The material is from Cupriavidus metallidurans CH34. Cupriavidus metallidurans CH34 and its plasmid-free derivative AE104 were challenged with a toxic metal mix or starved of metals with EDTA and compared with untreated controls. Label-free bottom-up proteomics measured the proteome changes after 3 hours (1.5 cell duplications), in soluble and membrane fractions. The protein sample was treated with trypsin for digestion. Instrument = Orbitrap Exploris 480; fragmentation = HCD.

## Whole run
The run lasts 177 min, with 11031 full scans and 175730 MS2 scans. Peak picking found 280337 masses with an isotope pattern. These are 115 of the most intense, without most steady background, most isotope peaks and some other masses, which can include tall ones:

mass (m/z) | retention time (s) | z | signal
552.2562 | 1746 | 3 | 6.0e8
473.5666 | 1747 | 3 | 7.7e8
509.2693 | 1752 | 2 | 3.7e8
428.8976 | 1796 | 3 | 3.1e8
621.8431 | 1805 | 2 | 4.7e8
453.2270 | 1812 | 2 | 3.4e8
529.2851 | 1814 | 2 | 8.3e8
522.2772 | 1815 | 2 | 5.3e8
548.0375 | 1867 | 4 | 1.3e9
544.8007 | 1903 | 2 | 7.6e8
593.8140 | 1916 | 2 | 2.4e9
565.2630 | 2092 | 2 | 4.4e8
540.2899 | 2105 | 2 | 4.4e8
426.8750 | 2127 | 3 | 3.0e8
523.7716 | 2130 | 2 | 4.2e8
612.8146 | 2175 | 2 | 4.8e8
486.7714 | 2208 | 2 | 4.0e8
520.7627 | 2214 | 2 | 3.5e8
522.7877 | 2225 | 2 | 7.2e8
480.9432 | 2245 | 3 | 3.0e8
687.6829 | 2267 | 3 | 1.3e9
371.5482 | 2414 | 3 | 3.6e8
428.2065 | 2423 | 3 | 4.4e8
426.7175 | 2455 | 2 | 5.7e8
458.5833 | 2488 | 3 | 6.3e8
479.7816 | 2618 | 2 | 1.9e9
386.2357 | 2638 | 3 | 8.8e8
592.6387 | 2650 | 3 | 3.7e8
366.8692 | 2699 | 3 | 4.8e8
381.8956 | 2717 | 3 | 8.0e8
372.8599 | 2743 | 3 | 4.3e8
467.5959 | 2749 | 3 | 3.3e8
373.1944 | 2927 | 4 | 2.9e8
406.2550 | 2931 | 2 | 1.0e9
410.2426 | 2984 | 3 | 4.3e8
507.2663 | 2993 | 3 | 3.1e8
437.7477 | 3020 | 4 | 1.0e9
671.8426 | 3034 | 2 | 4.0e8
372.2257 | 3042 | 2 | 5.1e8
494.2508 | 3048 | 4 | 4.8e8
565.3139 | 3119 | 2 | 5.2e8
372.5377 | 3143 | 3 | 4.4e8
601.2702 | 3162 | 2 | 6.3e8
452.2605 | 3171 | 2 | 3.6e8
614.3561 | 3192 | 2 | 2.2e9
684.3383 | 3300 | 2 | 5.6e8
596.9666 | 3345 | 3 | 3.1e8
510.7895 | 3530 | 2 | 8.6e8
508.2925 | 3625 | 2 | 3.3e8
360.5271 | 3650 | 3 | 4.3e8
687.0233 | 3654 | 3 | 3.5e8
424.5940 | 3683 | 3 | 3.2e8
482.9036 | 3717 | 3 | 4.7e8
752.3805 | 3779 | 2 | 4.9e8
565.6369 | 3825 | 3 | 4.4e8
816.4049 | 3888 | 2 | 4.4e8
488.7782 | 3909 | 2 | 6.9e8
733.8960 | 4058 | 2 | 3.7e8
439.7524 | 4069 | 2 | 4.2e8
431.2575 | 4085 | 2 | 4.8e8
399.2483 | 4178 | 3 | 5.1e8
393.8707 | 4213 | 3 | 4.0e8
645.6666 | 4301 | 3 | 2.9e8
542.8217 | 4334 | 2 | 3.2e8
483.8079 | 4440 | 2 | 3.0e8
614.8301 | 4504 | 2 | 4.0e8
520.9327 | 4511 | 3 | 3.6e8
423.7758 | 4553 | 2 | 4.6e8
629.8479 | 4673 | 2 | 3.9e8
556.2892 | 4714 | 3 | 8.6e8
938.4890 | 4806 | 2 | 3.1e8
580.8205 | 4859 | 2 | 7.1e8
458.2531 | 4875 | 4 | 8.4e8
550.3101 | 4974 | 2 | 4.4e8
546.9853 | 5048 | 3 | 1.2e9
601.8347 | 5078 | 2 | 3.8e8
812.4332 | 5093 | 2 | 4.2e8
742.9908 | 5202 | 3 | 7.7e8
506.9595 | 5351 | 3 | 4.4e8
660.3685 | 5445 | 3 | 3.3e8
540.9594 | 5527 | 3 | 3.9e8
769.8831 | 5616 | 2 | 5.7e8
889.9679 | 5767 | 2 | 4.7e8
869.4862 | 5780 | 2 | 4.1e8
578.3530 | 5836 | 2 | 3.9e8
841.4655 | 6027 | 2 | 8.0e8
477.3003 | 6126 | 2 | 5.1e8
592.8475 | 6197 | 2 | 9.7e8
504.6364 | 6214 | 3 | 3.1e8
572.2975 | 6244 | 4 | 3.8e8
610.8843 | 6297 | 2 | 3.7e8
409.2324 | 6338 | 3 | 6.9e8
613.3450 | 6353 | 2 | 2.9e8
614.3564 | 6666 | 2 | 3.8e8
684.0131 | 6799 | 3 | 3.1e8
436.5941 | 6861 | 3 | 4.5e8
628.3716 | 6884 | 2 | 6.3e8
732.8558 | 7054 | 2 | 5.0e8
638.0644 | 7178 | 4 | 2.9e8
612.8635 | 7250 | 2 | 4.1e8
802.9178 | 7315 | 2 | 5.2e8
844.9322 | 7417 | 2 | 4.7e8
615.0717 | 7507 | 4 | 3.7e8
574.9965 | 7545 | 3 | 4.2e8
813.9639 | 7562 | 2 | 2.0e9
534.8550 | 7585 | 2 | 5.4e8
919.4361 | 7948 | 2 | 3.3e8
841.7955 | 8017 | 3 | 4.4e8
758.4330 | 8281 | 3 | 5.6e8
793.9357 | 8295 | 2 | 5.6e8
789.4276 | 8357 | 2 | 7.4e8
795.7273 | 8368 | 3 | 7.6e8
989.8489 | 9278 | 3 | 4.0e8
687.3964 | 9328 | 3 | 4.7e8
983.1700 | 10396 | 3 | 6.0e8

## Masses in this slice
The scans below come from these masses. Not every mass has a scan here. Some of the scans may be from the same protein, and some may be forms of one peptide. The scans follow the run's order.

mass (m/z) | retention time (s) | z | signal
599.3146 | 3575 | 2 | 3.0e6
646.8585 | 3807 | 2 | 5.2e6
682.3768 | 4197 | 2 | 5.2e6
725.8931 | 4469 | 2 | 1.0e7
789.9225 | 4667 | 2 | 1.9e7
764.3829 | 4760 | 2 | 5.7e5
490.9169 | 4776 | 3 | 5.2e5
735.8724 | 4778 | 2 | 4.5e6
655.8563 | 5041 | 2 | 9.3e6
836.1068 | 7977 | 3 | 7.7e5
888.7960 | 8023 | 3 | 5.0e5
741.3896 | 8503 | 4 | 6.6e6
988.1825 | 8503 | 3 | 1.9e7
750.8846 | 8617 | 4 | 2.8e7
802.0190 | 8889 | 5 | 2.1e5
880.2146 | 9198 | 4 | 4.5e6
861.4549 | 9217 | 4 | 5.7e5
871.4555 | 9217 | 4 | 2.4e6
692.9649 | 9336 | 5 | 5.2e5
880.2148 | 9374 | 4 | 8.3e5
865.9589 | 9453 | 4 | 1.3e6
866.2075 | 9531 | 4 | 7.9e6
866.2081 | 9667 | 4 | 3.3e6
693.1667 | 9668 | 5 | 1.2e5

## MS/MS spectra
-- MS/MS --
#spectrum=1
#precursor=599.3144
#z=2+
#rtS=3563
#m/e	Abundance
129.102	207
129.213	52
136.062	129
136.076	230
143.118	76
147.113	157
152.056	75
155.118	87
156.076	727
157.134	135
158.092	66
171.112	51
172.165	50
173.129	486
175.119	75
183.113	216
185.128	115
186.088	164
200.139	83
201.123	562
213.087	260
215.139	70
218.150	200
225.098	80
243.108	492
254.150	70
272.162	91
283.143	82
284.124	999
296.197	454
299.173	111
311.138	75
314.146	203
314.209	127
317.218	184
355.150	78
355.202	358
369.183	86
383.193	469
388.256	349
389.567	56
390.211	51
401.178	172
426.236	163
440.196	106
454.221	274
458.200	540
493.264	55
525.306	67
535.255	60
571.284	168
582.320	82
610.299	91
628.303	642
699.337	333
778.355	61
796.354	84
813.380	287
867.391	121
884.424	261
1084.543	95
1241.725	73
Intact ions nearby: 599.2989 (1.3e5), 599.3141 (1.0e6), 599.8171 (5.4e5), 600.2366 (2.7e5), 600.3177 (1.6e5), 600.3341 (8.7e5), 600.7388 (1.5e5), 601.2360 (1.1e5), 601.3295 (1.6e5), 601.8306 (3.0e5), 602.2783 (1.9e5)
Ranked matches:
1) LSLANAGIGSASH | 0.99
Protein: Extra-cytoplasmic Solute Receptor (bug, Q1LS60)
Annotated peaks:
143.118  int GI-CO
156.076  y1
157.134  int LA-CO
158.092  int AN-CO
171.112  int GI
173.129  a2
183.113  b2-H2O
185.128  int LA
186.088  int AN
201.123  b2
225.098  y2-H2O
243.108  y2
254.150  int SLA-H2O
272.162  int SLA
296.197  b3-H2O
299.173  int LAN
314.146  y3
314.209  b3
401.178  y4
440.196  y5-H2O
458.200  y5
571.284  y6
610.299  y7-H2O
628.303  y7
699.337  y8
796.354  y9-NH3
813.380  y9
867.391  y10-NH3
884.424  y10
1084.543  y12

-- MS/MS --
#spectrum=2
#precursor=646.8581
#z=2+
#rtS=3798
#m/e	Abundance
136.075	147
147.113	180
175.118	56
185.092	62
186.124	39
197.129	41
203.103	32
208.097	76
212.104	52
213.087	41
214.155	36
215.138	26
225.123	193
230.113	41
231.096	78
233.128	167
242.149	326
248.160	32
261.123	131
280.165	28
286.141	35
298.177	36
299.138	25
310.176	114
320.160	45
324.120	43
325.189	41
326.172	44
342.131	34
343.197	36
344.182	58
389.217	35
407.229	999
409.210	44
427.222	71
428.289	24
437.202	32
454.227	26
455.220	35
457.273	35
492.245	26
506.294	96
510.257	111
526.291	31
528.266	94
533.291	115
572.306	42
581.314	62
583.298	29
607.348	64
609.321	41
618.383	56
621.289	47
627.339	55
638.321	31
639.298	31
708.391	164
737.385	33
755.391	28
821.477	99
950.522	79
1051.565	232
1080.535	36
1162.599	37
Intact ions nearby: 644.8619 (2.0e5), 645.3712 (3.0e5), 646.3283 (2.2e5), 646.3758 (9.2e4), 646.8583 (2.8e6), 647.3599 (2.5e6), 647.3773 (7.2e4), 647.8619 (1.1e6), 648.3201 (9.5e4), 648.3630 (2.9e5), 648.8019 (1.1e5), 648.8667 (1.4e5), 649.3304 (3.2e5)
Ranked matches:
1) IQTELTTVPYK | 0.99
Protein: Extra-cytoplasmic Solute Receptor (bug, Q1LS60)
Annotated peaks:
136.075  Imm-Y
147.113  y1
185.092  int TT-H2O
197.129  int VP
203.103  int TT
212.104  int QT-H2O
213.087  int TE-H2O
214.155  a2
215.138  int LT
225.123  b2-NH3
230.113  int QT
231.096  int TE
233.128  int PY-CO
242.149  b2
261.123  int PY
280.165  int TVP-H2O
298.177  int TVP
310.176  y2
325.189  b3-H2O
326.172  b3-NH3
343.197  b3
344.182  int TEL
389.217  y3-H2O
407.229  y3
454.227  b4-H2O
506.294  y4
526.291  y9²⁺
581.314  y10-H2O²⁺
607.348  y5
708.391  y6
821.477  y7
950.522  y8
1051.565  y9
1162.599  y10-NH3

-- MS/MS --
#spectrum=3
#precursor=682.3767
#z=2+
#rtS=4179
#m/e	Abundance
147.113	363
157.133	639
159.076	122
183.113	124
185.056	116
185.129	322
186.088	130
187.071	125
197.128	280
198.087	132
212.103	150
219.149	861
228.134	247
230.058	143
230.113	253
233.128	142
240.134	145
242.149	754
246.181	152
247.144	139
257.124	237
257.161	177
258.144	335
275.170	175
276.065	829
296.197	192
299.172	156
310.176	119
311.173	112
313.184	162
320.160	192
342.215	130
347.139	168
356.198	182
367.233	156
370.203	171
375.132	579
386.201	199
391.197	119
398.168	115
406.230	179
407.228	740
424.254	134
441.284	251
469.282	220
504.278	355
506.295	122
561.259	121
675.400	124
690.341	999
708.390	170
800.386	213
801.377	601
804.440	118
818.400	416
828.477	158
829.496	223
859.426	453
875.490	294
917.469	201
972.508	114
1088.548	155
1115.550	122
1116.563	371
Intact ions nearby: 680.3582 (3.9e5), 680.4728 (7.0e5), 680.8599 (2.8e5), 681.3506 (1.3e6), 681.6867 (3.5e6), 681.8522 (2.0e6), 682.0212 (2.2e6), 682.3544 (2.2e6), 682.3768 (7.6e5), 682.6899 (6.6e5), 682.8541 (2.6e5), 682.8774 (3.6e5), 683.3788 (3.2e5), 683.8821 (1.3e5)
Relative to scan 2, this peptide measures about 71.04 Da heavier. The peaks in common include that scan's y1, y2, y3, y4 and y6. Moved by the same mass: that scan's b2 to 313.184 (b3 here).
Ranked matches:
1) AIQTELTTVPYK | 0.99
Protein: Extra-cytoplasmic Solute Receptor (bug, Q1LS60)
Annotated peaks:
147.113  y1
157.133  a2
185.129  b2
310.176  y2
313.184  b3
407.228  y3
506.295  y4
708.390  y6
804.440  y7-NH3

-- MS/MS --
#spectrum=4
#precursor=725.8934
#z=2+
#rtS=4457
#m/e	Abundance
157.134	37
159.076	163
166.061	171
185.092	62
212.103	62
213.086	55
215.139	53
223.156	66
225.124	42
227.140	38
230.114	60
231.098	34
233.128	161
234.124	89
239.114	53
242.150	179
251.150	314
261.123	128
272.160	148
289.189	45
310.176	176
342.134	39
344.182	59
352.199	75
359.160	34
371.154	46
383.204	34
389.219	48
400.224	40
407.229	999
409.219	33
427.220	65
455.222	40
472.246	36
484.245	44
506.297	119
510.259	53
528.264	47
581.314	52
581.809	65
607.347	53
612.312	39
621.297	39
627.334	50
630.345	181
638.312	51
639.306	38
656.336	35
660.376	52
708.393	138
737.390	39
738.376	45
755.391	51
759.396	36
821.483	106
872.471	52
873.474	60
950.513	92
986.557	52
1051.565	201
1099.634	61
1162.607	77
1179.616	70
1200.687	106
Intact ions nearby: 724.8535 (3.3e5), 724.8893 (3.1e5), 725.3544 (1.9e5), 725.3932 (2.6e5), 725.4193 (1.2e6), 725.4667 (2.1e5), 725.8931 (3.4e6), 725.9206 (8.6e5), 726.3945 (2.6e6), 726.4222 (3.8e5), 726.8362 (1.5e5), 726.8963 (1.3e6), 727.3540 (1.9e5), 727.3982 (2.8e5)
Relative to scan 3, the neutral mass is about 87.03 Da heavier. The peaks in common include scan 3's y2, y3, y4 and y6. Moved by the same mass: that scan's b2 to 272.160 (b3 here), b3 to 400.224 (b4 here).
Ranked matches:
1) SAIQTELTTVPYK | 0.99
Protein: Extra-cytoplasmic Solute Receptor (bug, Q1LS60)
Annotated peaks:
159.076  b2
212.103  int QT-H2O
213.086  int TE-H2O
215.139  int LT
230.114  int QT
231.098  int TE
233.128  int PY-CO
242.150  int IQ
261.123  int PY
272.160  b3
310.176  y2
344.182  int TEL
389.219  y3-H2O
400.224  b4
407.229  y3
484.245  b5-NH3
506.297  y4
581.314  y10-H2O²⁺
581.809  y10-NH3²⁺
607.347  y5
708.393  y6
821.483  y7
950.513  y8
1051.565  y9
1162.607  y10-NH3
1179.616  y10

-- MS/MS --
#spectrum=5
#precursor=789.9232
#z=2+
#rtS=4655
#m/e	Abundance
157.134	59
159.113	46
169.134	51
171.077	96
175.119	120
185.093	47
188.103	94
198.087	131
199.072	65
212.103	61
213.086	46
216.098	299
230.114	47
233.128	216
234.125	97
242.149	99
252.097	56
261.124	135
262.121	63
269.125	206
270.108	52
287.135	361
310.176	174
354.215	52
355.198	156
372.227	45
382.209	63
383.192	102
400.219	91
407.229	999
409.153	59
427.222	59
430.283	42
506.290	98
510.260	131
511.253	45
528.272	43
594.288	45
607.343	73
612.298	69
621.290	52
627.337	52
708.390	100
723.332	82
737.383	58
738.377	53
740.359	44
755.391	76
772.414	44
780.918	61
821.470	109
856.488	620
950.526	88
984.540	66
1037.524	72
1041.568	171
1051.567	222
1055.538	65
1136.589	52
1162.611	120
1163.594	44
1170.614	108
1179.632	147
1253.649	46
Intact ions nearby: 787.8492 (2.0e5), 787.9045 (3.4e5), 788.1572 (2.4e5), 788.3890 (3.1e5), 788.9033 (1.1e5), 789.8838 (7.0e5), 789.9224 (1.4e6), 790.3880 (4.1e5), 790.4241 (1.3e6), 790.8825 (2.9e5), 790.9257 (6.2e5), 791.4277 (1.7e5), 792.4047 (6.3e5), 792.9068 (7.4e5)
Relative to scan 4, this peptide measures about 128.06 Da heavier. Shared peaks include scan 4's y3, y4, y5, y6, y7, y8, y9 and y10. Shifted by that mass: that scan's b2 to 287.135 (b3 here), b3 to 400.219 (b4 here), b4 to 528.272 (b5 here).
Ranked matches:
1) QSAIQTELTTVPYK | 0.99
Protein: Extra-cytoplasmic Solute Receptor (bug, Q1LS60)
Annotated peaks:
188.103  a2
198.087  b2-H2O
199.072  b2-NH3
212.103  int QT-H2O
216.098  b2
230.114  int QT
233.128  int PY-CO
242.149  int IQ
261.124  int PY
269.125  b3-H2O
270.108  b3-NH3
287.135  b3
310.176  y2
372.227  a4
382.209  b4-H2O
383.192  b4-NH3
400.219  b4
407.229  y3
506.290  y4
510.260  b5-H2O
511.253  b5-NH3
528.272  b5
607.343  y5
612.298  b6-NH3
708.390  y6
740.359  b7-H2O
780.918  precursor-H2O²⁺
821.470  y7
950.526  y8
1051.567  y9
1055.538  b10-H2O
1162.611  y10-NH3
1179.632  y10

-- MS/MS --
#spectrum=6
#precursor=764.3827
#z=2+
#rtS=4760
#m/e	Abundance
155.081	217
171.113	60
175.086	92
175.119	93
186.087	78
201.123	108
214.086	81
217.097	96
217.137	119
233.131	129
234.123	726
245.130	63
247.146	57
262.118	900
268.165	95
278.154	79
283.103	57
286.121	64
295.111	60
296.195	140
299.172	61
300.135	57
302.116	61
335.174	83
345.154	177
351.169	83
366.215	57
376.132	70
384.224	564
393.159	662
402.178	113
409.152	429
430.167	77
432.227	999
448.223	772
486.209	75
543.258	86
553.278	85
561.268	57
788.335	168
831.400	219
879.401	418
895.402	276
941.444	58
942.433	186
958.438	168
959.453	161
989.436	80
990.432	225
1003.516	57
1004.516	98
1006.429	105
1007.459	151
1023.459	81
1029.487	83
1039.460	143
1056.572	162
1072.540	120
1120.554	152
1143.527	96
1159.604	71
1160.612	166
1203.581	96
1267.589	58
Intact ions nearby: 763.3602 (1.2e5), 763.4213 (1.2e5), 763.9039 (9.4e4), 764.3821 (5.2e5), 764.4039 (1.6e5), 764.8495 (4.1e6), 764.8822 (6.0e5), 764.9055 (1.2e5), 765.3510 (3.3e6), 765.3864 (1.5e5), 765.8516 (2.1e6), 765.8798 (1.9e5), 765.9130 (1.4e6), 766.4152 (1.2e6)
Compared with scan 1, this peptide measures about 330.14 Da heavier. Shared peaks include that scan's b2. Moved by the same mass: that scan's y1 to 486.209 (y4 here), y5 to 788.335 (y8 here), y7 to 958.438 (y10 here), y8 to 1029.487 (y11 here), y9 to 1143.527 (y12 here).
Ranked matches:
1) LSLANAGIGSASHLC[Carbamidomethyl]G | 0.90
Protein: Extra-cytoplasmic Solute Receptor (bug, Q1LS60)
Annotated peaks:
201.123  b2
296.195  b3-H2O
486.209  y4
788.335  y8
958.438  y10
1029.487  y11
1143.527  y12

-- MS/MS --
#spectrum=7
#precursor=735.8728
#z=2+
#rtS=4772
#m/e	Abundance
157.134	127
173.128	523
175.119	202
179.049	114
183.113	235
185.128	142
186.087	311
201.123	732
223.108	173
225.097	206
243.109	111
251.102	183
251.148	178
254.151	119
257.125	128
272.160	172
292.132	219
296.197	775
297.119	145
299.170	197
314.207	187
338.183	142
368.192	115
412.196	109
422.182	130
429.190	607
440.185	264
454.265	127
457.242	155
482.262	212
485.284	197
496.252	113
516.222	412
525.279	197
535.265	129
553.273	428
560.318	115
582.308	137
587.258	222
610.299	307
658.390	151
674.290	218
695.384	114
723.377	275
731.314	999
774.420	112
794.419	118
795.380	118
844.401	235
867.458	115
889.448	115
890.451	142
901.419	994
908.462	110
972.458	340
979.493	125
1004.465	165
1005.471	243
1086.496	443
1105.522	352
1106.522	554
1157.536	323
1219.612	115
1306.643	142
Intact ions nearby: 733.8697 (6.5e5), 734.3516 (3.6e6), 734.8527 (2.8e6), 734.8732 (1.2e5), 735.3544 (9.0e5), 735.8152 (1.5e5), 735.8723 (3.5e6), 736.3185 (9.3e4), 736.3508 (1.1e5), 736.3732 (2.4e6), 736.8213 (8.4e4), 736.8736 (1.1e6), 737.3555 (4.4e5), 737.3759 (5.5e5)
Compared with scan 6, the neutral mass is about 57.02 Da lighter. Shared peaks include scan 6's b2. Moved by the same mass: that scan's y4 to 429.190 (y3 here), y8 to 731.314 (y7 here), y10 to 901.419 (y9 here), y11 to 972.458 (y10 here), y12 to 1086.496 (y11 here).
Ranked matches:
1) LSLANAGIGSASHLC[Carbamidomethyl] | 0.99
Protein: Extra-cytoplasmic Solute Receptor (bug, Q1LS60)
Annotated peaks:
157.134  int LA-CO
173.128  a2
179.049  y1
183.113  b2-H2O
185.128  int LA
186.087  int AN
201.123  b2
225.097  int SH
243.109  int NAG
251.148  int HL
254.151  int SLA-H2O
257.125  int ANA
272.160  int SLA
292.132  y2
296.197  b3-H2O
299.170  int LAN
314.207  b3
338.183  int SHL
429.190  y3
482.262  b5-NH3
516.222  y4
587.258  y5
674.290  y6
731.314  y7
844.401  y8
867.458  b10-NH3
901.419  y9
972.458  y10
1086.496  y11
1157.536  y12

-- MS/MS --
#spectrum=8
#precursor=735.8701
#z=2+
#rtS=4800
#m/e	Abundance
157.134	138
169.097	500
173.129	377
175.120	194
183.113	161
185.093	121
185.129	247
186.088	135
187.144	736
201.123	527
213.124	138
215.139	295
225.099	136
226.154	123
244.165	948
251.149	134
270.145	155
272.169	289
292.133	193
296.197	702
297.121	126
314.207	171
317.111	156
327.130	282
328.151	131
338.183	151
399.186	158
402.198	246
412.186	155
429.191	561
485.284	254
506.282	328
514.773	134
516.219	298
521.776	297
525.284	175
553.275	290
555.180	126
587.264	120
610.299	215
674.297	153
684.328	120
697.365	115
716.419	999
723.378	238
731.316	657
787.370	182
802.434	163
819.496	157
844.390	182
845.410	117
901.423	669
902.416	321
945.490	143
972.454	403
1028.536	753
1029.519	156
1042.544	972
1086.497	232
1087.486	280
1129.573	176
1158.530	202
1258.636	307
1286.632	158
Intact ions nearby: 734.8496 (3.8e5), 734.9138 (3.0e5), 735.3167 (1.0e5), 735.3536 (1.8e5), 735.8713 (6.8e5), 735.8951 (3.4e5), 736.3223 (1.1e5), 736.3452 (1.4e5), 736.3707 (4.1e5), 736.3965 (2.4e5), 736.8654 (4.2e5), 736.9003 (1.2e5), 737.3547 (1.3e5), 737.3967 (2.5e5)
The same precursor as scan 7 and at about the same time. Recurring here: scan 7's y4, y5, y6, y7, y8, y9, y10 and y11.
Ranked matches:
1) LSLANAGIGSASHLC[Carbamidomethyl] | 0.99
Protein: Extra-cytoplasmic Solute Receptor (bug, Q1LS60)
Annotated peaks:
173.129  a2
183.113  b2-H2O
201.123  b2
292.133  y2
296.197  b3-H2O
314.207  b3
338.183  int SHL
429.191  y3
516.219  y4
587.264  y5
674.297  y6
731.316  y7
844.390  y8
901.423  y9
972.454  y10
1042.544  b12
1086.497  y11

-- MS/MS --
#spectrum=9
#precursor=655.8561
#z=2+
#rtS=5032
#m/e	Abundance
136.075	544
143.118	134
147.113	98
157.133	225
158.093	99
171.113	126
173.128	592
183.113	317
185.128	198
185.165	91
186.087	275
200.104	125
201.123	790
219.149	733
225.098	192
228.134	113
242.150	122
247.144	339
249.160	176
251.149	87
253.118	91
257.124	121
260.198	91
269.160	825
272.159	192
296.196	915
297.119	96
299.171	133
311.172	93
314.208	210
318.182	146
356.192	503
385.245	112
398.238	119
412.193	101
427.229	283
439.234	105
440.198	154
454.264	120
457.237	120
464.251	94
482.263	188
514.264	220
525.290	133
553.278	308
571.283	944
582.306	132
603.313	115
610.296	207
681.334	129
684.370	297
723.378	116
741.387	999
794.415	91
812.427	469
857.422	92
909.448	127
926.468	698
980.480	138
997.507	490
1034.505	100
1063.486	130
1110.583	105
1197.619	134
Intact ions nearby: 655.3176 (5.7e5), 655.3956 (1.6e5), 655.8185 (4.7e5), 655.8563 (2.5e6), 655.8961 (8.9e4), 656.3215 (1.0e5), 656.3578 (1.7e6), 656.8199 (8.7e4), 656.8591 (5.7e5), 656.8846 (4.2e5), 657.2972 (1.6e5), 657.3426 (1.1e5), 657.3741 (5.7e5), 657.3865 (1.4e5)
Relative to scan 1, this peptide measures about 113.08 Da heavier. Shared peaks include that scan's b2 and b3. Moved by the same mass: that scan's y1 to 269.160 (y2 here), y2 to 356.192 (y3 here), y3 to 427.229 (y4 here), y4 to 514.264 (y5 here), y5 to 571.283 (y6 here).
Ranked matches:
1) LSLANAGIGSASHL | 0.99
Protein: Extra-cytoplasmic Solute Receptor (bug, Q1LS60)
Annotated peaks:
143.118  int GI-CO
157.133  int LA-CO
158.093  int AN-CO
171.113  int GI
173.128  a2
183.113  b2-H2O
185.128  int LA
186.087  int AN
201.123  b2
225.098  int SH
228.134  int GIG
242.150  int AGI
251.149  y2-H2O
257.124  int ANA
269.160  y2
272.159  int SLA
296.196  b3-H2O
299.171  int LAN
314.208  b3
356.192  y3
385.245  b4
427.229  y4
482.263  b5-NH3
514.264  y5
553.278  y6-H2O
571.283  y6
684.370  y7
723.378  y8-H2O
741.387  y8
794.415  y9-H2O
812.427  y9
909.448  y10-NH3
926.468  y10
980.480  y11-NH3
997.507  y11
1110.583  y12
1197.619  y13

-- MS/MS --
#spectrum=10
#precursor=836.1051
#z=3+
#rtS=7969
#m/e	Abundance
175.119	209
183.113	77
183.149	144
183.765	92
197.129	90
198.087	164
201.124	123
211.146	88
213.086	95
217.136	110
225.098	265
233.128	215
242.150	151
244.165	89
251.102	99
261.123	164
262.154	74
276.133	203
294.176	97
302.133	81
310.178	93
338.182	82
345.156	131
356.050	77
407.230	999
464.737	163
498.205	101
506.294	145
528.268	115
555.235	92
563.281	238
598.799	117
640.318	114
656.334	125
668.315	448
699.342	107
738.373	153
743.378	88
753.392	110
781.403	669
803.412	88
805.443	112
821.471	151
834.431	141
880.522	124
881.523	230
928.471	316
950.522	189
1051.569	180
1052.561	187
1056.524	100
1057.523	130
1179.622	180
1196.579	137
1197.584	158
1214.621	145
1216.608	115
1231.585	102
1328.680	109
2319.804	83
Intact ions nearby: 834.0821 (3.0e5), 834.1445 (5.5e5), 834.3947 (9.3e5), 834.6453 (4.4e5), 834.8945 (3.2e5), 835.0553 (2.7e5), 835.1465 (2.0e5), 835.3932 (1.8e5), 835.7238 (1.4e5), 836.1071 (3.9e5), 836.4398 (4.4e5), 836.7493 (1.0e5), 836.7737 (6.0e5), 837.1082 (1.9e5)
Compared with scan 5, this peptide measures about 927.46 Da heavier. The peaks in common include that scan's y2, y3, y4, y7, y8, y9 and y10. Moved by the same mass: that scan's b3 to 1214.621 (b11 here).
Ranked matches:
1) SHLC[Carbamidomethyl]GLLFQSAIQTELTTVPYK | 0.99
Protein: Extra-cytoplasmic Solute Receptor (bug, Q1LS60)
Annotated peaks:
183.113  int TV-H2O
197.129  int VP
201.124  int TV
225.098  b2
233.128  int PY-CO
242.150  int IQ
261.123  int PY
276.133  int FQ
310.178  y2
338.182  b3
407.230  y3
464.737  b8²⁺
498.205  b4
506.294  y4
555.235  b5
563.281  b10-H2O²⁺
598.799  b11-H2O²⁺
668.315  b6
781.403  b7
821.471  y7
928.471  b8
950.522  y8
1051.569  y9
1056.524  b9
1057.523  b9 13C
1179.622  y10
1196.579  b11-H2O
1197.584  b11-NH3
1214.621  b11

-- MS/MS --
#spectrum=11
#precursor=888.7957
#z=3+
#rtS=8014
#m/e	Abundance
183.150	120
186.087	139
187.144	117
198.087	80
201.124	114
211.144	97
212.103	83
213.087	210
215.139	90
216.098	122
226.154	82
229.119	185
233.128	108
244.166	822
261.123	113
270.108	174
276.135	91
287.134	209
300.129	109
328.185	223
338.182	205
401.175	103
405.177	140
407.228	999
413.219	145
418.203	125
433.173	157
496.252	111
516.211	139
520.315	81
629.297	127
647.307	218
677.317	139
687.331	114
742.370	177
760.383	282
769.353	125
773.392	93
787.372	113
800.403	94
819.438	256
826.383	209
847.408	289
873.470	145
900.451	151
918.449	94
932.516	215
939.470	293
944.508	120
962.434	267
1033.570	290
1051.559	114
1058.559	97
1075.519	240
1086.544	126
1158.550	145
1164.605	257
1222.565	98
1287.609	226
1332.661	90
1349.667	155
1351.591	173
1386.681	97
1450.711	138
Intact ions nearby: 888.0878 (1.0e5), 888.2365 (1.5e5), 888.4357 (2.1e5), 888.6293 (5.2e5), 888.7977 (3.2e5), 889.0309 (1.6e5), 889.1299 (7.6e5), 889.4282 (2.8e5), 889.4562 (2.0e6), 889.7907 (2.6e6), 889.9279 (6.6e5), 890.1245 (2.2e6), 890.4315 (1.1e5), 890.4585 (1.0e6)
Compared with scan 10, the neutral mass is about 158.07 Da heavier. Shared peaks include that scan's y3 and y9. Shifted by that mass: that scan's b3 to 496.252 (b5 here), b6 to 826.383 (b8 here), b7 to 939.470 (b9 here), b8 to 1086.544 (b10 here).
Ranked matches:
1) SASHLC[Carbamidomethyl]GLLFQSAIQTELTTVPYK | 0.75
2) anything else | 0.25
Protein: Extra-cytoplasmic Solute Receptor (bug, Q1LS60), if the peptide is right
Annotated peaks:
287.134  int QSA
338.182  int SHL
407.228  y3
496.252  b5
826.383  b8
932.516  y8-H2O
939.470  b9
1033.570  y9-H2O
1051.559  y9
1086.544  b10

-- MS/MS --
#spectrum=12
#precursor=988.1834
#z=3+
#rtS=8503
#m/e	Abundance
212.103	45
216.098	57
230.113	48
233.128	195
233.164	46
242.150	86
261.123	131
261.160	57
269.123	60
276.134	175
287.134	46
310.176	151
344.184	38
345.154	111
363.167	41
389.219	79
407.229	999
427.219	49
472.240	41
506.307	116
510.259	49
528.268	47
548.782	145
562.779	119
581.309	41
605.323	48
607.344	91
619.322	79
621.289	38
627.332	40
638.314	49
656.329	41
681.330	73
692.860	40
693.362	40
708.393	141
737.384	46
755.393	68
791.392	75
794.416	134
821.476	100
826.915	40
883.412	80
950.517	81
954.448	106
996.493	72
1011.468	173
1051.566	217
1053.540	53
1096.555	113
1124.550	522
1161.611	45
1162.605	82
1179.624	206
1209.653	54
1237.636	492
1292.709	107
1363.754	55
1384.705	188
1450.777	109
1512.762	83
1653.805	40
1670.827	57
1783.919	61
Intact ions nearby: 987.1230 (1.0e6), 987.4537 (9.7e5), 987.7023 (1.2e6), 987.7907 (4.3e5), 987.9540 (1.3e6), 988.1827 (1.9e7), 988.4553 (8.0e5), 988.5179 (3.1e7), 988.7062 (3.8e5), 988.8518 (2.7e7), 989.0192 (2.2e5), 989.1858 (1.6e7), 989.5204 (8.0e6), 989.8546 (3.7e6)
Against scan 10, the neutral mass is about 456.23 Da heavier. The peaks in common include that scan's y2, y3, y7, y8, y9 and y10. Moved by the same mass: that scan's b2 to 681.330 (b8 here), b3 to 794.416 (b9 here), b4 to 954.448 (b10 here), b5 to 1011.468 (b11 here), b6 to 1124.550 (b12 here).
Ranked matches:
1) AGIGSASHLC[Carbamidomethyl]GLLFQSAIQTELTTVPYK | 0.99
Protein: Extra-cytoplasmic Solute Receptor (bug, Q1LS60)
Annotated peaks:
212.103  int QT-H2O
216.098  int QS
230.113  int QT
233.128  int PY-CO
233.164  int LF-CO
242.150  b3
261.123  int PY
261.160  int LF
269.123  int QSA-H2O
276.134  int FQ
287.134  int QSA
310.176  y2
344.184  int TEL
345.154  int FQS-H2O
363.167  int FQS
389.219  y3-H2O
407.229  y3
472.240  int IQTE
562.779  b12²⁺
581.309  y10-H2O²⁺
607.344  y5
619.322  b13²⁺
681.330  b8
692.860  b14²⁺
693.362  b14²⁺ 13C
708.393  y6
791.392  b16-H2O²⁺
794.416  b9
821.476  y7
826.915  b17-H2O²⁺
950.517  y8
954.448  b10
1011.468  b11
1051.566  y9
1096.555  a12
1124.550  b12
1161.611  y10-H2O
1162.605  y10-NH3
1179.624  y10
1237.636  b13
1292.709  y11
1363.754  y12
1384.705  b14
1450.777  y13
1512.762  b15
1653.805  b17-NH3
1670.827  b17
1783.919  b18

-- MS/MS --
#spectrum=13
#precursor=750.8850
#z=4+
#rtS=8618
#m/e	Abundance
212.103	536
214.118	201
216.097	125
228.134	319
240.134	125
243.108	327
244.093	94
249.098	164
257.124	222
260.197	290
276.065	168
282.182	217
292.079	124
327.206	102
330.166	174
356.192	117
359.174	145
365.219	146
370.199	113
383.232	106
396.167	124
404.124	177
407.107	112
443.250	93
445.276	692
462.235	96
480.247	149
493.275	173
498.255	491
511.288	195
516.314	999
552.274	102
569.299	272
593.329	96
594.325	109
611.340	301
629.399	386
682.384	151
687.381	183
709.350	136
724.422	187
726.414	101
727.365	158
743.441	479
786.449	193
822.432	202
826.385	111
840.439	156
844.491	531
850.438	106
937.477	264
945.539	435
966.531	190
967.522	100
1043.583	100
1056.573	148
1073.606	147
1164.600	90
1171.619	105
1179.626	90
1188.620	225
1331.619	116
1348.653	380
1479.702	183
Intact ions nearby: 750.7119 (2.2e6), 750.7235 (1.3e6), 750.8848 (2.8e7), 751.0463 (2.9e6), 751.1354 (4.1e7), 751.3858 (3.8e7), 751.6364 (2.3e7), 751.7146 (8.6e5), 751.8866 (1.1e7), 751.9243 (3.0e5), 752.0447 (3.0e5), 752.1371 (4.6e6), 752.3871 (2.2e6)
Ranked matches:
1) GTAPALTDILGGQVNLMC[Carbamidomethyl]DQTTNIAGQLK | 0.99
Protein: Extra-cytoplasmic Solute Receptor (bug, Q1LS60)
Annotated peaks:
212.103  b3-H2O
214.118  int VN
216.097  int TN
228.134  int QV
240.134  int APA
243.108  int GGQ
244.093  int DQ
257.124  int AGQ
260.197  y2
276.065  int C[Carbamidomethyl]D
282.182  int PAL
292.079  int MC[Carbamidomethyl]
327.206  int VNL
330.166  int LTD
356.192  int LGGQ
359.174  int NLM
383.232  int PALT
404.124  int C[Carbamidomethyl]DQ
407.107  int MC[Carbamidomethyl]D
443.250  int LTDI
445.276  y4
493.275  b6-H2O
498.255  int PALTD
511.288  b6
516.314  y5
594.325  b7-H2O
611.340  int PALTDI
629.399  y6
709.350  b8-H2O
726.414  y7-NH3
727.365  b8
743.441  y7
822.432  b9-H2O
840.439  b9
844.491  y8
945.539  y9
1056.573  y10-NH3
1073.606  y10
1188.620  y11
1331.619  y12-NH3
1348.653  y12
1479.702  y13

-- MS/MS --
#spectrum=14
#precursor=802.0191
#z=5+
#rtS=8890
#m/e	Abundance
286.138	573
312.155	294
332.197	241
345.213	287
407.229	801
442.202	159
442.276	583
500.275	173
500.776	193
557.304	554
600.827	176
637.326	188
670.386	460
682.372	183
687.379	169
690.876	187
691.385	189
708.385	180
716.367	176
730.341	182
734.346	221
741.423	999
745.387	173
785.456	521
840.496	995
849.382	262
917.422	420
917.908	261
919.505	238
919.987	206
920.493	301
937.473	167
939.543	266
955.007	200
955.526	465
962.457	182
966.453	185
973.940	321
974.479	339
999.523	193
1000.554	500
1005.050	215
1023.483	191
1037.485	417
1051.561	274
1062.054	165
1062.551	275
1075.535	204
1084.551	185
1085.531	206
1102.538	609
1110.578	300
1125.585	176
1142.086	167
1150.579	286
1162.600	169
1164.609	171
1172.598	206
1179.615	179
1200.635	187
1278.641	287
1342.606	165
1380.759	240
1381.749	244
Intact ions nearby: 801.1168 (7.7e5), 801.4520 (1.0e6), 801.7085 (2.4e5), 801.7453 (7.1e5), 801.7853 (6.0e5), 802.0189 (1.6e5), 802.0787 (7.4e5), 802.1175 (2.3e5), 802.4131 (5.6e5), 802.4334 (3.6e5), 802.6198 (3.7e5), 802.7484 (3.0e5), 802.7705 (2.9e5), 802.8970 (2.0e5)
Ranked matches:
1) ANSSK[Carboxymethyl]LSLANAGIGSASHLC[Carbamidomethyl]GLLFQSAIQTELTTVPYK | 0.30
2) anything else | 0.70
Protein: Extra-cytoplasmic Solute Receptor (bug, Q1LS60), if the peptide is right
Annotated peaks:
407.229  y3
682.372  y12²⁺
708.385  y6
919.987  y16²⁺
920.493  y16²⁺ 13C
1005.050  y18²⁺
1051.561  y9
1062.551  b31³⁺
1075.535  b22-H2O²⁺
1084.551  b22²⁺
1162.600  y10-NH3
1172.598  b12
1179.615  y10
1200.635  b35³⁺
1278.641  b25²⁺

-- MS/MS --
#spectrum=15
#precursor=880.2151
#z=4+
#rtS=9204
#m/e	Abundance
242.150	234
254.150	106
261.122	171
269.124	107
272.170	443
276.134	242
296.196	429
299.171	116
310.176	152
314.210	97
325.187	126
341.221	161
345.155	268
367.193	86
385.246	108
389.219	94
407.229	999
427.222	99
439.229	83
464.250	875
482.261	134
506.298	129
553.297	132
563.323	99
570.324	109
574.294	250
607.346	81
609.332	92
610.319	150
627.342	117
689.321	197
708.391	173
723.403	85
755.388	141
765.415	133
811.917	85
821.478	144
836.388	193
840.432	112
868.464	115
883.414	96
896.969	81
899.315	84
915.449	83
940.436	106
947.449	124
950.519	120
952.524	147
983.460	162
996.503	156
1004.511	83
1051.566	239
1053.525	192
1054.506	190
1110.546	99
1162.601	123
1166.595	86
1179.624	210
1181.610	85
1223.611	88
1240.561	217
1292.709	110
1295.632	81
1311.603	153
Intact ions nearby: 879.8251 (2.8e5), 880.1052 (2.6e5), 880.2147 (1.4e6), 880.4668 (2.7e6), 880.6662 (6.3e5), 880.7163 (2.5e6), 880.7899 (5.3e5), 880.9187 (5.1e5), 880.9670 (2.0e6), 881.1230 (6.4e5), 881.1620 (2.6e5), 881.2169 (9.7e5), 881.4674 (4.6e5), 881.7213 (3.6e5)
Relative to scan 12, the neutral mass is about 555.30 Da heavier. The peaks in common include that scan's y3, y5, y6, y7, y8, y9, y10 and y11. Moved by the same mass, divided by the ion's charge: scan 12's b12²⁺ to 840.432 (b17²⁺ here), b13²⁺ to 896.969 (b18²⁺ here).
Ranked matches:
1) LSLANAGIGSASH[Carbamidomethyl]LC[Carbamidomethyl]GLLFQSAIQTELTTVPYK | 0.60
2) anything else | 0.40
Protein: Extra-cytoplasmic Solute Receptor (bug, Q1LS60), if the peptide is right
Annotated peaks:
242.150  int AGI
296.196  b3-H2O
299.171  int LAN
310.176  y2
314.210  b3
385.246  b4
389.219  y3-H2O
407.229  y3
482.261  b5-NH3
506.298  y4
553.297  b6-NH3
570.324  b6
607.346  y5
609.332  b7-H2O
610.319  b7-NH3
627.342  b7
708.391  y6
723.403  b8-NH3
821.478  y7
840.432  b17²⁺
896.969  b18²⁺
950.519  y8
1051.566  y9
1162.601  y10-NH3
1179.624  y10
1292.709  y11

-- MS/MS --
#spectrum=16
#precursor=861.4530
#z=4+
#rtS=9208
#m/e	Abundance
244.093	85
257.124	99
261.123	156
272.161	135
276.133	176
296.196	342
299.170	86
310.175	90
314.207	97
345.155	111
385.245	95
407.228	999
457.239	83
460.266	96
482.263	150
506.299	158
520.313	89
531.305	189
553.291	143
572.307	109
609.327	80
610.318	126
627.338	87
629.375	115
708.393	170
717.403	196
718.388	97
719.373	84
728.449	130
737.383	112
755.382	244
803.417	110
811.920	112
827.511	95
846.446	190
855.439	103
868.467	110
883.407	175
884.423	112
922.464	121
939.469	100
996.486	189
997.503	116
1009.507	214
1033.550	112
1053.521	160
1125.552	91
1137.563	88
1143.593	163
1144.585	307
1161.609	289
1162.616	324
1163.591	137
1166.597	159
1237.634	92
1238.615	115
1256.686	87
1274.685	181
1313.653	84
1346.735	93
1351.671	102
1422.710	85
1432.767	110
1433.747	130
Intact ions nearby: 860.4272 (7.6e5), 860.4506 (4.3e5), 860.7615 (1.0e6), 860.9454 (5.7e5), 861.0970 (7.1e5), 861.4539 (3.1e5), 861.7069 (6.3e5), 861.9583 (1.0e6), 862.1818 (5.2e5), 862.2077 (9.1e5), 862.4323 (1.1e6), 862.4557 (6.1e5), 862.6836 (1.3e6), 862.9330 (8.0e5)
Ranked matches:
1) LSLANAGIGSASHLC[Carbamidomethyl]GLLFQSAIQT[Dehydrated]ELTTVPYK | 0.25
2) LSLANAGIGSASHLC[Carbamidomethyl]GLLFQSAIQTE[Dehydrated]LTTVPYK | 0.10
3) anything else | 0.65
Protein: Extra-cytoplasmic Solute Receptor (bug, Q1LS60), if the peptide is right
Annotated peaks for the first candidate:
257.124  int ANA
261.123  int PY
272.161  int SLA
276.133  int FQ
296.196  b3-H2O
299.170  int LAN
310.175  y2
314.207  b3
385.245  b4
407.228  y3
482.263  b5-NH3
506.299  y4
553.291  b6-NH3
572.307  y10-H2O²⁺
609.327  b7-H2O
610.318  b7-NH3
627.338  b7
708.393  y6
755.382  b16²⁺
803.417  b17-NH3²⁺
811.920  b17²⁺
868.467  b18²⁺
997.503  b20-NH3²⁺
1033.550  y9
1143.593  y10-H2O
1144.585  y10-NH3
1161.609  y10
1162.616  y10 13C
1238.615  b25-NH3²⁺
1256.686  y11-H2O
1274.685  y11
1432.767  y13

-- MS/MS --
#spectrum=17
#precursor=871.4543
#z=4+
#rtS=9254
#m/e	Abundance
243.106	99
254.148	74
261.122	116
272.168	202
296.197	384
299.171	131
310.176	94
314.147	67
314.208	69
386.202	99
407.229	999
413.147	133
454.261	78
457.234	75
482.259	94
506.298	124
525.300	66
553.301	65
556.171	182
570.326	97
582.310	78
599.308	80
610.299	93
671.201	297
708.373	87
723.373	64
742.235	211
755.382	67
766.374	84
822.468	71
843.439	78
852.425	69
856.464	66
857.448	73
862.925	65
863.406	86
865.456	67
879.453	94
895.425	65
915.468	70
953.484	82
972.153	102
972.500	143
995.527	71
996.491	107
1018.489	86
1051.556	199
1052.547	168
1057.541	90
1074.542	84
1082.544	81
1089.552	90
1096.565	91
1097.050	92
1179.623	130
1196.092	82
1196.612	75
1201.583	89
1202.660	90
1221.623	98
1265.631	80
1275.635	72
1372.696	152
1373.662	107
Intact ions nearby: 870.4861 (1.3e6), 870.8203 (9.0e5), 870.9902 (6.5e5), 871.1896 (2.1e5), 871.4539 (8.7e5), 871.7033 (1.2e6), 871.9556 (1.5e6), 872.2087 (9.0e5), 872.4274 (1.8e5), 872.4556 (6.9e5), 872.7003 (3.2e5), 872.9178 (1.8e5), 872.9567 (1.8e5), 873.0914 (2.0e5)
Ranked matches: no peptide assigned

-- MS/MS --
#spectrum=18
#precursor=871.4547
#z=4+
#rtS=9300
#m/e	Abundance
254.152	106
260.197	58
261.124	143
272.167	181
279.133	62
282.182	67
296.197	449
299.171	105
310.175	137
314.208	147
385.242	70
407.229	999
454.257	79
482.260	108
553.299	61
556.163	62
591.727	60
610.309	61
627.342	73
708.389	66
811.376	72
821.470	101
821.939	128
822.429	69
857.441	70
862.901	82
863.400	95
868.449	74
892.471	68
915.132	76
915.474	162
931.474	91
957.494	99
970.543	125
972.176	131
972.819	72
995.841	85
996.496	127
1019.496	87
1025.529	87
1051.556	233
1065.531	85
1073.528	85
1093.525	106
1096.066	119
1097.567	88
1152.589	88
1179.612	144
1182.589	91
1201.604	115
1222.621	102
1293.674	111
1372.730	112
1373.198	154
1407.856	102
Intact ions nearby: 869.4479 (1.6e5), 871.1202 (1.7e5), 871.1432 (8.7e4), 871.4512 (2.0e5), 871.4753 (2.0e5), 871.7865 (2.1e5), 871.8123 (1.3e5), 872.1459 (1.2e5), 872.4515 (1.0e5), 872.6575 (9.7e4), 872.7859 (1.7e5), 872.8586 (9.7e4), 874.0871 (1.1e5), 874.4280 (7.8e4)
Ranked matches:
1) LSLANAGIGSASHLC[Carbamidomethyl]GLLFQSAIQTELTTVPYK and a sodium ion in place of a proton (+21.982 Da), position not fixed by the fragments | 0.40
2) anything else | 0.60
Protein: Extra-cytoplasmic Solute Receptor (bug, Q1LS60), if the peptide is right
Annotated peaks:
261.124  int PY
296.197  b3-H2O
299.171  int LAN
310.175  y2
314.208  b3
385.242  b4
407.229  y3
482.260  b5-NH3
553.299  b6-NH3
610.309  b7-NH3
627.342  b7
708.389  y6
821.470  y7
868.449  b18²⁺
915.132  y25³⁺
915.474  y25³⁺ 13C
1025.529  b12-NH3
1073.528  y9
1096.066  y19²⁺
1152.589  y20²⁺
1179.612  b13
1201.604  y10

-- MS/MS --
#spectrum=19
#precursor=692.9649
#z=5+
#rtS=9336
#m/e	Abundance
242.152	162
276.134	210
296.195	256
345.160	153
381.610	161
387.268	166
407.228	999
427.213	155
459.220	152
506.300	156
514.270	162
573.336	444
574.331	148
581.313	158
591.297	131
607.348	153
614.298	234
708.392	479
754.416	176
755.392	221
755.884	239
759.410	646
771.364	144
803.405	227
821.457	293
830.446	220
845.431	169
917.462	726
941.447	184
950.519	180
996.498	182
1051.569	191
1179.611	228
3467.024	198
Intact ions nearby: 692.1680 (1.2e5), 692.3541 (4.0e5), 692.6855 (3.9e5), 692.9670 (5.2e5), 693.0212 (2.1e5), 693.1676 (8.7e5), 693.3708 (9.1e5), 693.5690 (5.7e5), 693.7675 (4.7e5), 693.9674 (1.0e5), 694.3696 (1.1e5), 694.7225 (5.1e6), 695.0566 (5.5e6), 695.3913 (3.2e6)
Compared with scan 12, this peptide measures about 498.26 Da heavier. Shared peaks include scan 12's y3, y5, y6, y8 and y9. Shifted by that mass: scan 12's b8 to 1179.611 (b13 here).
Ranked matches:
1) LSLANAGIGSASHLC[Carbamidomethyl]GLLFQSAIQTELTTVPYK | 0.90
Protein: Extra-cytoplasmic Solute Receptor (bug, Q1LS60)
Annotated peaks:
242.152  int AGI
296.195  b3-H2O
407.228  y3
506.300  y4
581.313  b13-H2O²⁺
607.348  y5
708.392  y6
755.392  b16²⁺
803.405  b17-NH3²⁺
950.519  y8
1051.569  y9
1179.611  b13

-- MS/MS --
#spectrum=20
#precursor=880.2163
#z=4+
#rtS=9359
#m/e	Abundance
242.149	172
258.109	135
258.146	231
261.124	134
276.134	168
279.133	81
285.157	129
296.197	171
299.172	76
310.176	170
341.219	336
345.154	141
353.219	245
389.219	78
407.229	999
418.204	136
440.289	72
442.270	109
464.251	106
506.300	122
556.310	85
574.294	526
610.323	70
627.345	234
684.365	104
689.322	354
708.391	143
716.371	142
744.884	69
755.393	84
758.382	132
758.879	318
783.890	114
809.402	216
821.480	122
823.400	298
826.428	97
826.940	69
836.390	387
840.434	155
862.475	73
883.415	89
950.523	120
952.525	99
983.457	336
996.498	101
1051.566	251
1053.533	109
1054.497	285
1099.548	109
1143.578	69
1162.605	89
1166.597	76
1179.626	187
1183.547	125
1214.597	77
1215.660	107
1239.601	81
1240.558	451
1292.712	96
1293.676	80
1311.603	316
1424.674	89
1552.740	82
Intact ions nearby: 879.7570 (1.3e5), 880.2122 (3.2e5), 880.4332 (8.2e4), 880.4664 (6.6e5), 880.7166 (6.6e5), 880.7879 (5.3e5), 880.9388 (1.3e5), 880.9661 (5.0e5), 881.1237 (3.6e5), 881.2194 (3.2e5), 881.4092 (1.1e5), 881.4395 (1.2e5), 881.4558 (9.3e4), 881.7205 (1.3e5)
Against scan 19, this peptide measures about 57.05 Da heavier. Recurring here: that scan's y3, y4, y6, y8 and y9.
Ranked matches:
1) [Carbamidomethyl]-LSLANAGIGSASHLC[Carbamidomethyl]GLLFQSAIQTELTTVPYK | 0.70
2) anything else | 0.30
Protein: Extra-cytoplasmic Solute Receptor (bug, Q1LS60), if the peptide is right
Annotated peaks:
242.149  int AGI
258.146  b2
299.172  int LAN
310.176  y2
353.219  b3-H2O
389.219  y3-H2O
407.229  y3
442.270  b4
506.300  y4
556.310  b5
610.323  b6-NH3
627.345  b6
684.365  b7
708.391  y6
783.890  b16²⁺
821.480  y7
840.434  b17²⁺
950.523  y8
1051.566  y9
1162.605  y10-NH3
1179.626  y10
1292.712  y11

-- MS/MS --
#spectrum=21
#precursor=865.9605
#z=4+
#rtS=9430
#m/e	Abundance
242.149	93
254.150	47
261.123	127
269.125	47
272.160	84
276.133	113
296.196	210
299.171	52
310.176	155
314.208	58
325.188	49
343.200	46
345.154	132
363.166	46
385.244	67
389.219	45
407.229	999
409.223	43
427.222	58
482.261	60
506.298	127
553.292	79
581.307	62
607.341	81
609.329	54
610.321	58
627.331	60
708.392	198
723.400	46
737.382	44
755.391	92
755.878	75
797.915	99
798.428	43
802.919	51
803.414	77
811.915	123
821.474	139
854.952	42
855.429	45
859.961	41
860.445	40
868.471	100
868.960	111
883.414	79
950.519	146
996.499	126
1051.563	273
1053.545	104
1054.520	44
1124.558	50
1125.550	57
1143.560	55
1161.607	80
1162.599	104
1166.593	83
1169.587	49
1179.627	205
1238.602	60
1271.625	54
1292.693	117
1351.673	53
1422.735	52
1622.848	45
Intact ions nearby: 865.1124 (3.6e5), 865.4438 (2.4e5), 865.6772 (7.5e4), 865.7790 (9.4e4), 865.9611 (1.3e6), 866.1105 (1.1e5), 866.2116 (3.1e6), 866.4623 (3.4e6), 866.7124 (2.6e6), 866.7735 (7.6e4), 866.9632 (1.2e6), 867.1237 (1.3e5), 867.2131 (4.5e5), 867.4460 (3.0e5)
The same neutral mass as scan 19, in a different charge state, but 2 min later. The peaks in common include that scan's b13, b16²⁺, y3, y4, y5, y6, y8 and y9.
Ranked matches:
1) LSLANAGIGSASHLC[Carbamidomethyl]GLLFQSAIQTELTTVPYK | 0.90
Protein: Extra-cytoplasmic Solute Receptor (bug, Q1LS60)
Annotated peaks:
242.149  int IQ
254.150  int SLA-H2O
261.123  int PY
272.160  int SLA
276.133  int FQ
296.196  b3-H2O
299.171  int LAN
310.176  y2
314.208  b3
325.188  int IQT-H2O
343.200  int IQT
345.154  int FQS-H2O
363.166  int FQS
385.244  b4
389.219  y3-H2O
407.229  y3
482.261  b5-NH3
506.298  y4
553.292  b6-NH3
581.307  b13-H2O²⁺
607.341  y5
609.329  b7-H2O
610.321  b7-NH3
708.392  y6
723.400  b8-NH3
755.391  b16²⁺
802.919  b17-H2O²⁺
803.414  b17-NH3²⁺
811.915  b17²⁺
821.474  y7
854.952  y15-NH3²⁺
859.961  b18-NH3²⁺
868.471  b18²⁺
950.519  y8
1051.563  y9
1161.607  b13-H2O
1162.599  b13-NH3
1179.627  b13
1292.693  b14
1622.848  b17

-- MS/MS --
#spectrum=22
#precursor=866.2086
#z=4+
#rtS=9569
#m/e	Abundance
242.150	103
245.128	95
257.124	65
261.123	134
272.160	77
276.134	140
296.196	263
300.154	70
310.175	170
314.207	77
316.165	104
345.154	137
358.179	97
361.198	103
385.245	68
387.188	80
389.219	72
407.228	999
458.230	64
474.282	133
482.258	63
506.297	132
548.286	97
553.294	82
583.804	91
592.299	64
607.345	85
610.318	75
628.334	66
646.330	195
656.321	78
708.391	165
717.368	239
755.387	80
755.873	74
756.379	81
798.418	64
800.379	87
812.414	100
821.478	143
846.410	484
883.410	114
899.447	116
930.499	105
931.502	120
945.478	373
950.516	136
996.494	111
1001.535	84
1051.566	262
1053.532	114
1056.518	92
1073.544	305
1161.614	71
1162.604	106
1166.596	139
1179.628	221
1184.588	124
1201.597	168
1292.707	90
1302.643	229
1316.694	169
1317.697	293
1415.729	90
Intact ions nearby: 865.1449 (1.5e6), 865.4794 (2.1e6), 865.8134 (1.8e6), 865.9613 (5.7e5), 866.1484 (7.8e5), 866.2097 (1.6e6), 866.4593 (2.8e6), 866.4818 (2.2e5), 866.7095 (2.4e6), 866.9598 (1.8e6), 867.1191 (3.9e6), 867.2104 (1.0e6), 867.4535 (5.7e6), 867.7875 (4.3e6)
Relative to scan 21, the neutral mass is about 0.99 Da heavier. Shared peaks include that scan's y2, y3, y4, y5, y6, y7, y8 and y9. Shifted by that mass, divided by the ion's charge: scan 21's b16²⁺ to 755.873, b17²⁺ to 812.414.
Ranked matches:
1) LSLAN[Deamidated]AGIGSASHLC[Carbamidomethyl]GLLFQSAIQTELTTVPYK | 0.55
2) LSLANAGIGSASHLC[Carbamidomethyl]GLLFQSAIQTELTTVPYK via the M+1 peak | 0.25
3) anything else | 0.20
Protein: Extra-cytoplasmic Solute Receptor (bug, Q1LS60)
Annotated peaks for the first candidate:
242.150  int IQ
261.123  int PY
272.160  int SLA
276.134  int FQ
296.196  b3-H2O
300.154  int LAN[Deamidated]
310.175  y2
314.207  b3
385.245  b4
387.188  int SLAN[Deamidated]
389.219  y3-H2O
407.228  y3
482.258  b5-H2O
506.297  y4
553.294  b6-H2O
607.345  y5
610.318  b7-H2O
628.334  b7
708.391  y6
755.873  b16²⁺
756.379  b16²⁺ 13C
812.414  b17²⁺
821.478  y7
950.516  y8
1051.566  y9
1161.614  y10-H2O
1179.628  y10
1292.707  y11

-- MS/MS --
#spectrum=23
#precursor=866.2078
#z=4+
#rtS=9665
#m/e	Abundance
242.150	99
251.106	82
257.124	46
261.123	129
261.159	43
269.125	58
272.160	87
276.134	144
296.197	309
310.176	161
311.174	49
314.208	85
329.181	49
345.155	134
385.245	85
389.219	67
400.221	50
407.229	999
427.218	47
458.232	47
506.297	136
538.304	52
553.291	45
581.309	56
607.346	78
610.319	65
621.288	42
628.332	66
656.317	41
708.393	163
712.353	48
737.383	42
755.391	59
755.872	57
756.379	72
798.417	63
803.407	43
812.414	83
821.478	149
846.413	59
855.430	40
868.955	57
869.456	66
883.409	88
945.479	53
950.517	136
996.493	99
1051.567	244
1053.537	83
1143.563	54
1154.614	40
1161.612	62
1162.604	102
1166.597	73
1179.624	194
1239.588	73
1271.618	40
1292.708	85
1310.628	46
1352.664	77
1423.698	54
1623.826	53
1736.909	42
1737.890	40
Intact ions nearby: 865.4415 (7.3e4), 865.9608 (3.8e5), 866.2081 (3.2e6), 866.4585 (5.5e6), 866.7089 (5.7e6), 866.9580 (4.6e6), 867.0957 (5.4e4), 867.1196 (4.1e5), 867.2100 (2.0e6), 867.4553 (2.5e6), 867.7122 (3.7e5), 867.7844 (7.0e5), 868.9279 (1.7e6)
Relative to scan 21, this peptide measures about 0.99 Da heavier. Recurring here: scan 21's y2, y3, y4, y5, y6, y7, y8 and y9. Shifted by that mass, divided by the ion's charge: scan 21's b16²⁺ to 755.872, b17 to 1623.826, b17²⁺ to 812.414, b18²⁺ to 868.955.
Ranked matches:
1) LSLAN[Deamidated]AGIGSASHLC[Carbamidomethyl]GLLFQSAIQTELTTVPYK | 0.90
Protein: Extra-cytoplasmic Solute Receptor (bug, Q1LS60)
Annotated peaks:
242.150  int IQ
261.123  int PY
261.159  int LF
272.160  int SLA
276.134  int FQ
296.197  b3-H2O
310.176  y2
314.208  b3
329.181  int IGSA
385.245  b4
389.219  y3-H2O
400.221  int QSAI
407.229  y3
506.297  y4
581.309  y10-H2O²⁺
607.346  y5
610.319  b7-H2O
628.332  b7
708.393  y6
755.872  b16²⁺
756.379  b16²⁺ 13C
803.407  b17-H2O²⁺
812.414  b17²⁺
821.478  y7
868.955  b18²⁺
869.456  b18²⁺ 13C
950.517  y8
1051.567  y9
1161.612  y10-H2O
1179.624  y10
1292.708  y11
1623.826  b17
1736.909  b18

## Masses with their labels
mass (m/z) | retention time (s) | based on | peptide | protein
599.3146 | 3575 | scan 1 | LSLANAGIGSASH | bug
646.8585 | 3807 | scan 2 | IQTELTTVPYK | bug
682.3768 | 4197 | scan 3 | AIQTELTTVPYK | bug
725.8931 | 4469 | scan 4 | SAIQTELTTVPYK | bug
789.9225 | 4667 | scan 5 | QSAIQTELTTVPYK | bug
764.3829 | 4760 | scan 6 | LSLANAGIGSASHLC[Carbamidomethyl]G | bug
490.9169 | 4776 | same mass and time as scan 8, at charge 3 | LSLANAGIGSASHLC[Carbamidomethyl] | bug
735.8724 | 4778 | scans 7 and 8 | LSLANAGIGSASHLC[Carbamidomethyl] | bug
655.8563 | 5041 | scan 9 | LSLANAGIGSASHL | bug
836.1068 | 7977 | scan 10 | SHLC[Carbamidomethyl]GLLFQSAIQTELTTVPYK | bug
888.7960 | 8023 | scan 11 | SASHLC[Carbamidomethyl]GLLFQSAIQTELTTVPYK (uncertain) | bug, if the peptide is right
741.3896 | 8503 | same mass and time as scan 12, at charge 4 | AGIGSASHLC[Carbamidomethyl]GLLFQSAIQTELTTVPYK | bug
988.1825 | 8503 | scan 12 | AGIGSASHLC[Carbamidomethyl]GLLFQSAIQTELTTVPYK | bug
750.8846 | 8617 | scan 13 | GTAPALTDILGGQVNLMC[Carbamidomethyl]DQTTNIAGQLK | bug
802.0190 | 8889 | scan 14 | ANSSK[Carboxymethyl]LSLANAGIGSASHLC[Carbamidomethyl]GLLFQSAIQTELTTVPYK (only a guess) | bug, if the peptide is right
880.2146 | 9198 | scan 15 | LSLANAGIGSASH[Carbamidomethyl]LC[Carbamidomethyl]GLLFQSAIQTELTTVPYK (uncertain) | bug, if the peptide is right
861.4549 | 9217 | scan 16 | LSLANAGIGSASHLC[Carbamidomethyl]GLLFQSAIQT[Dehydrated]ELTTVPYK (only a guess) | bug, if the peptide is right
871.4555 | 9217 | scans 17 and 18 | LSLANAGIGSASHLC[Carbamidomethyl]GLLFQSAIQTELTTVPYK, carrying a sodium ion in place of a proton (+21.982 Da) at an undetermined site (only a guess) | bug, if the peptide is right
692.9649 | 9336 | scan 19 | LSLANAGIGSASHLC[Carbamidomethyl]GLLFQSAIQTELTTVPYK | bug
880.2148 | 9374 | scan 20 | [Carbamidomethyl]-LSLANAGIGSASHLC[Carbamidomethyl]GLLFQSAIQTELTTVPYK (uncertain) | bug, if the peptide is right
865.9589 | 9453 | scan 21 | LSLANAGIGSASHLC[Carbamidomethyl]GLLFQSAIQTELTTVPYK | bug
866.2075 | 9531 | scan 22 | LSLAN[Deamidated]AGIGSASHLC[Carbamidomethyl]GLLFQSAIQTELTTVPYK (uncertain) | bug
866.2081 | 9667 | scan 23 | LSLAN[Deamidated]AGIGSASHLC[Carbamidomethyl]GLLFQSAIQTELTTVPYK | bug
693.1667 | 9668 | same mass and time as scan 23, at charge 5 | LSLAN[Deamidated]AGIGSASHLC[Carbamidomethyl]GLLFQSAIQTELTTVPYK | bug

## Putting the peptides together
- Scans 1, 2, 3, 4, 5, 6, 7, 8, 9, 10, 12, 13, 19, 21, 22 and 23: 12 peptides of Extra-cytoplasmic Solute Receptor (bug, Q1LS60). These scans cover residues 155-216 of its 328 residues. Scans 11, 14, 15, 16, 18 and 20 may belong here too.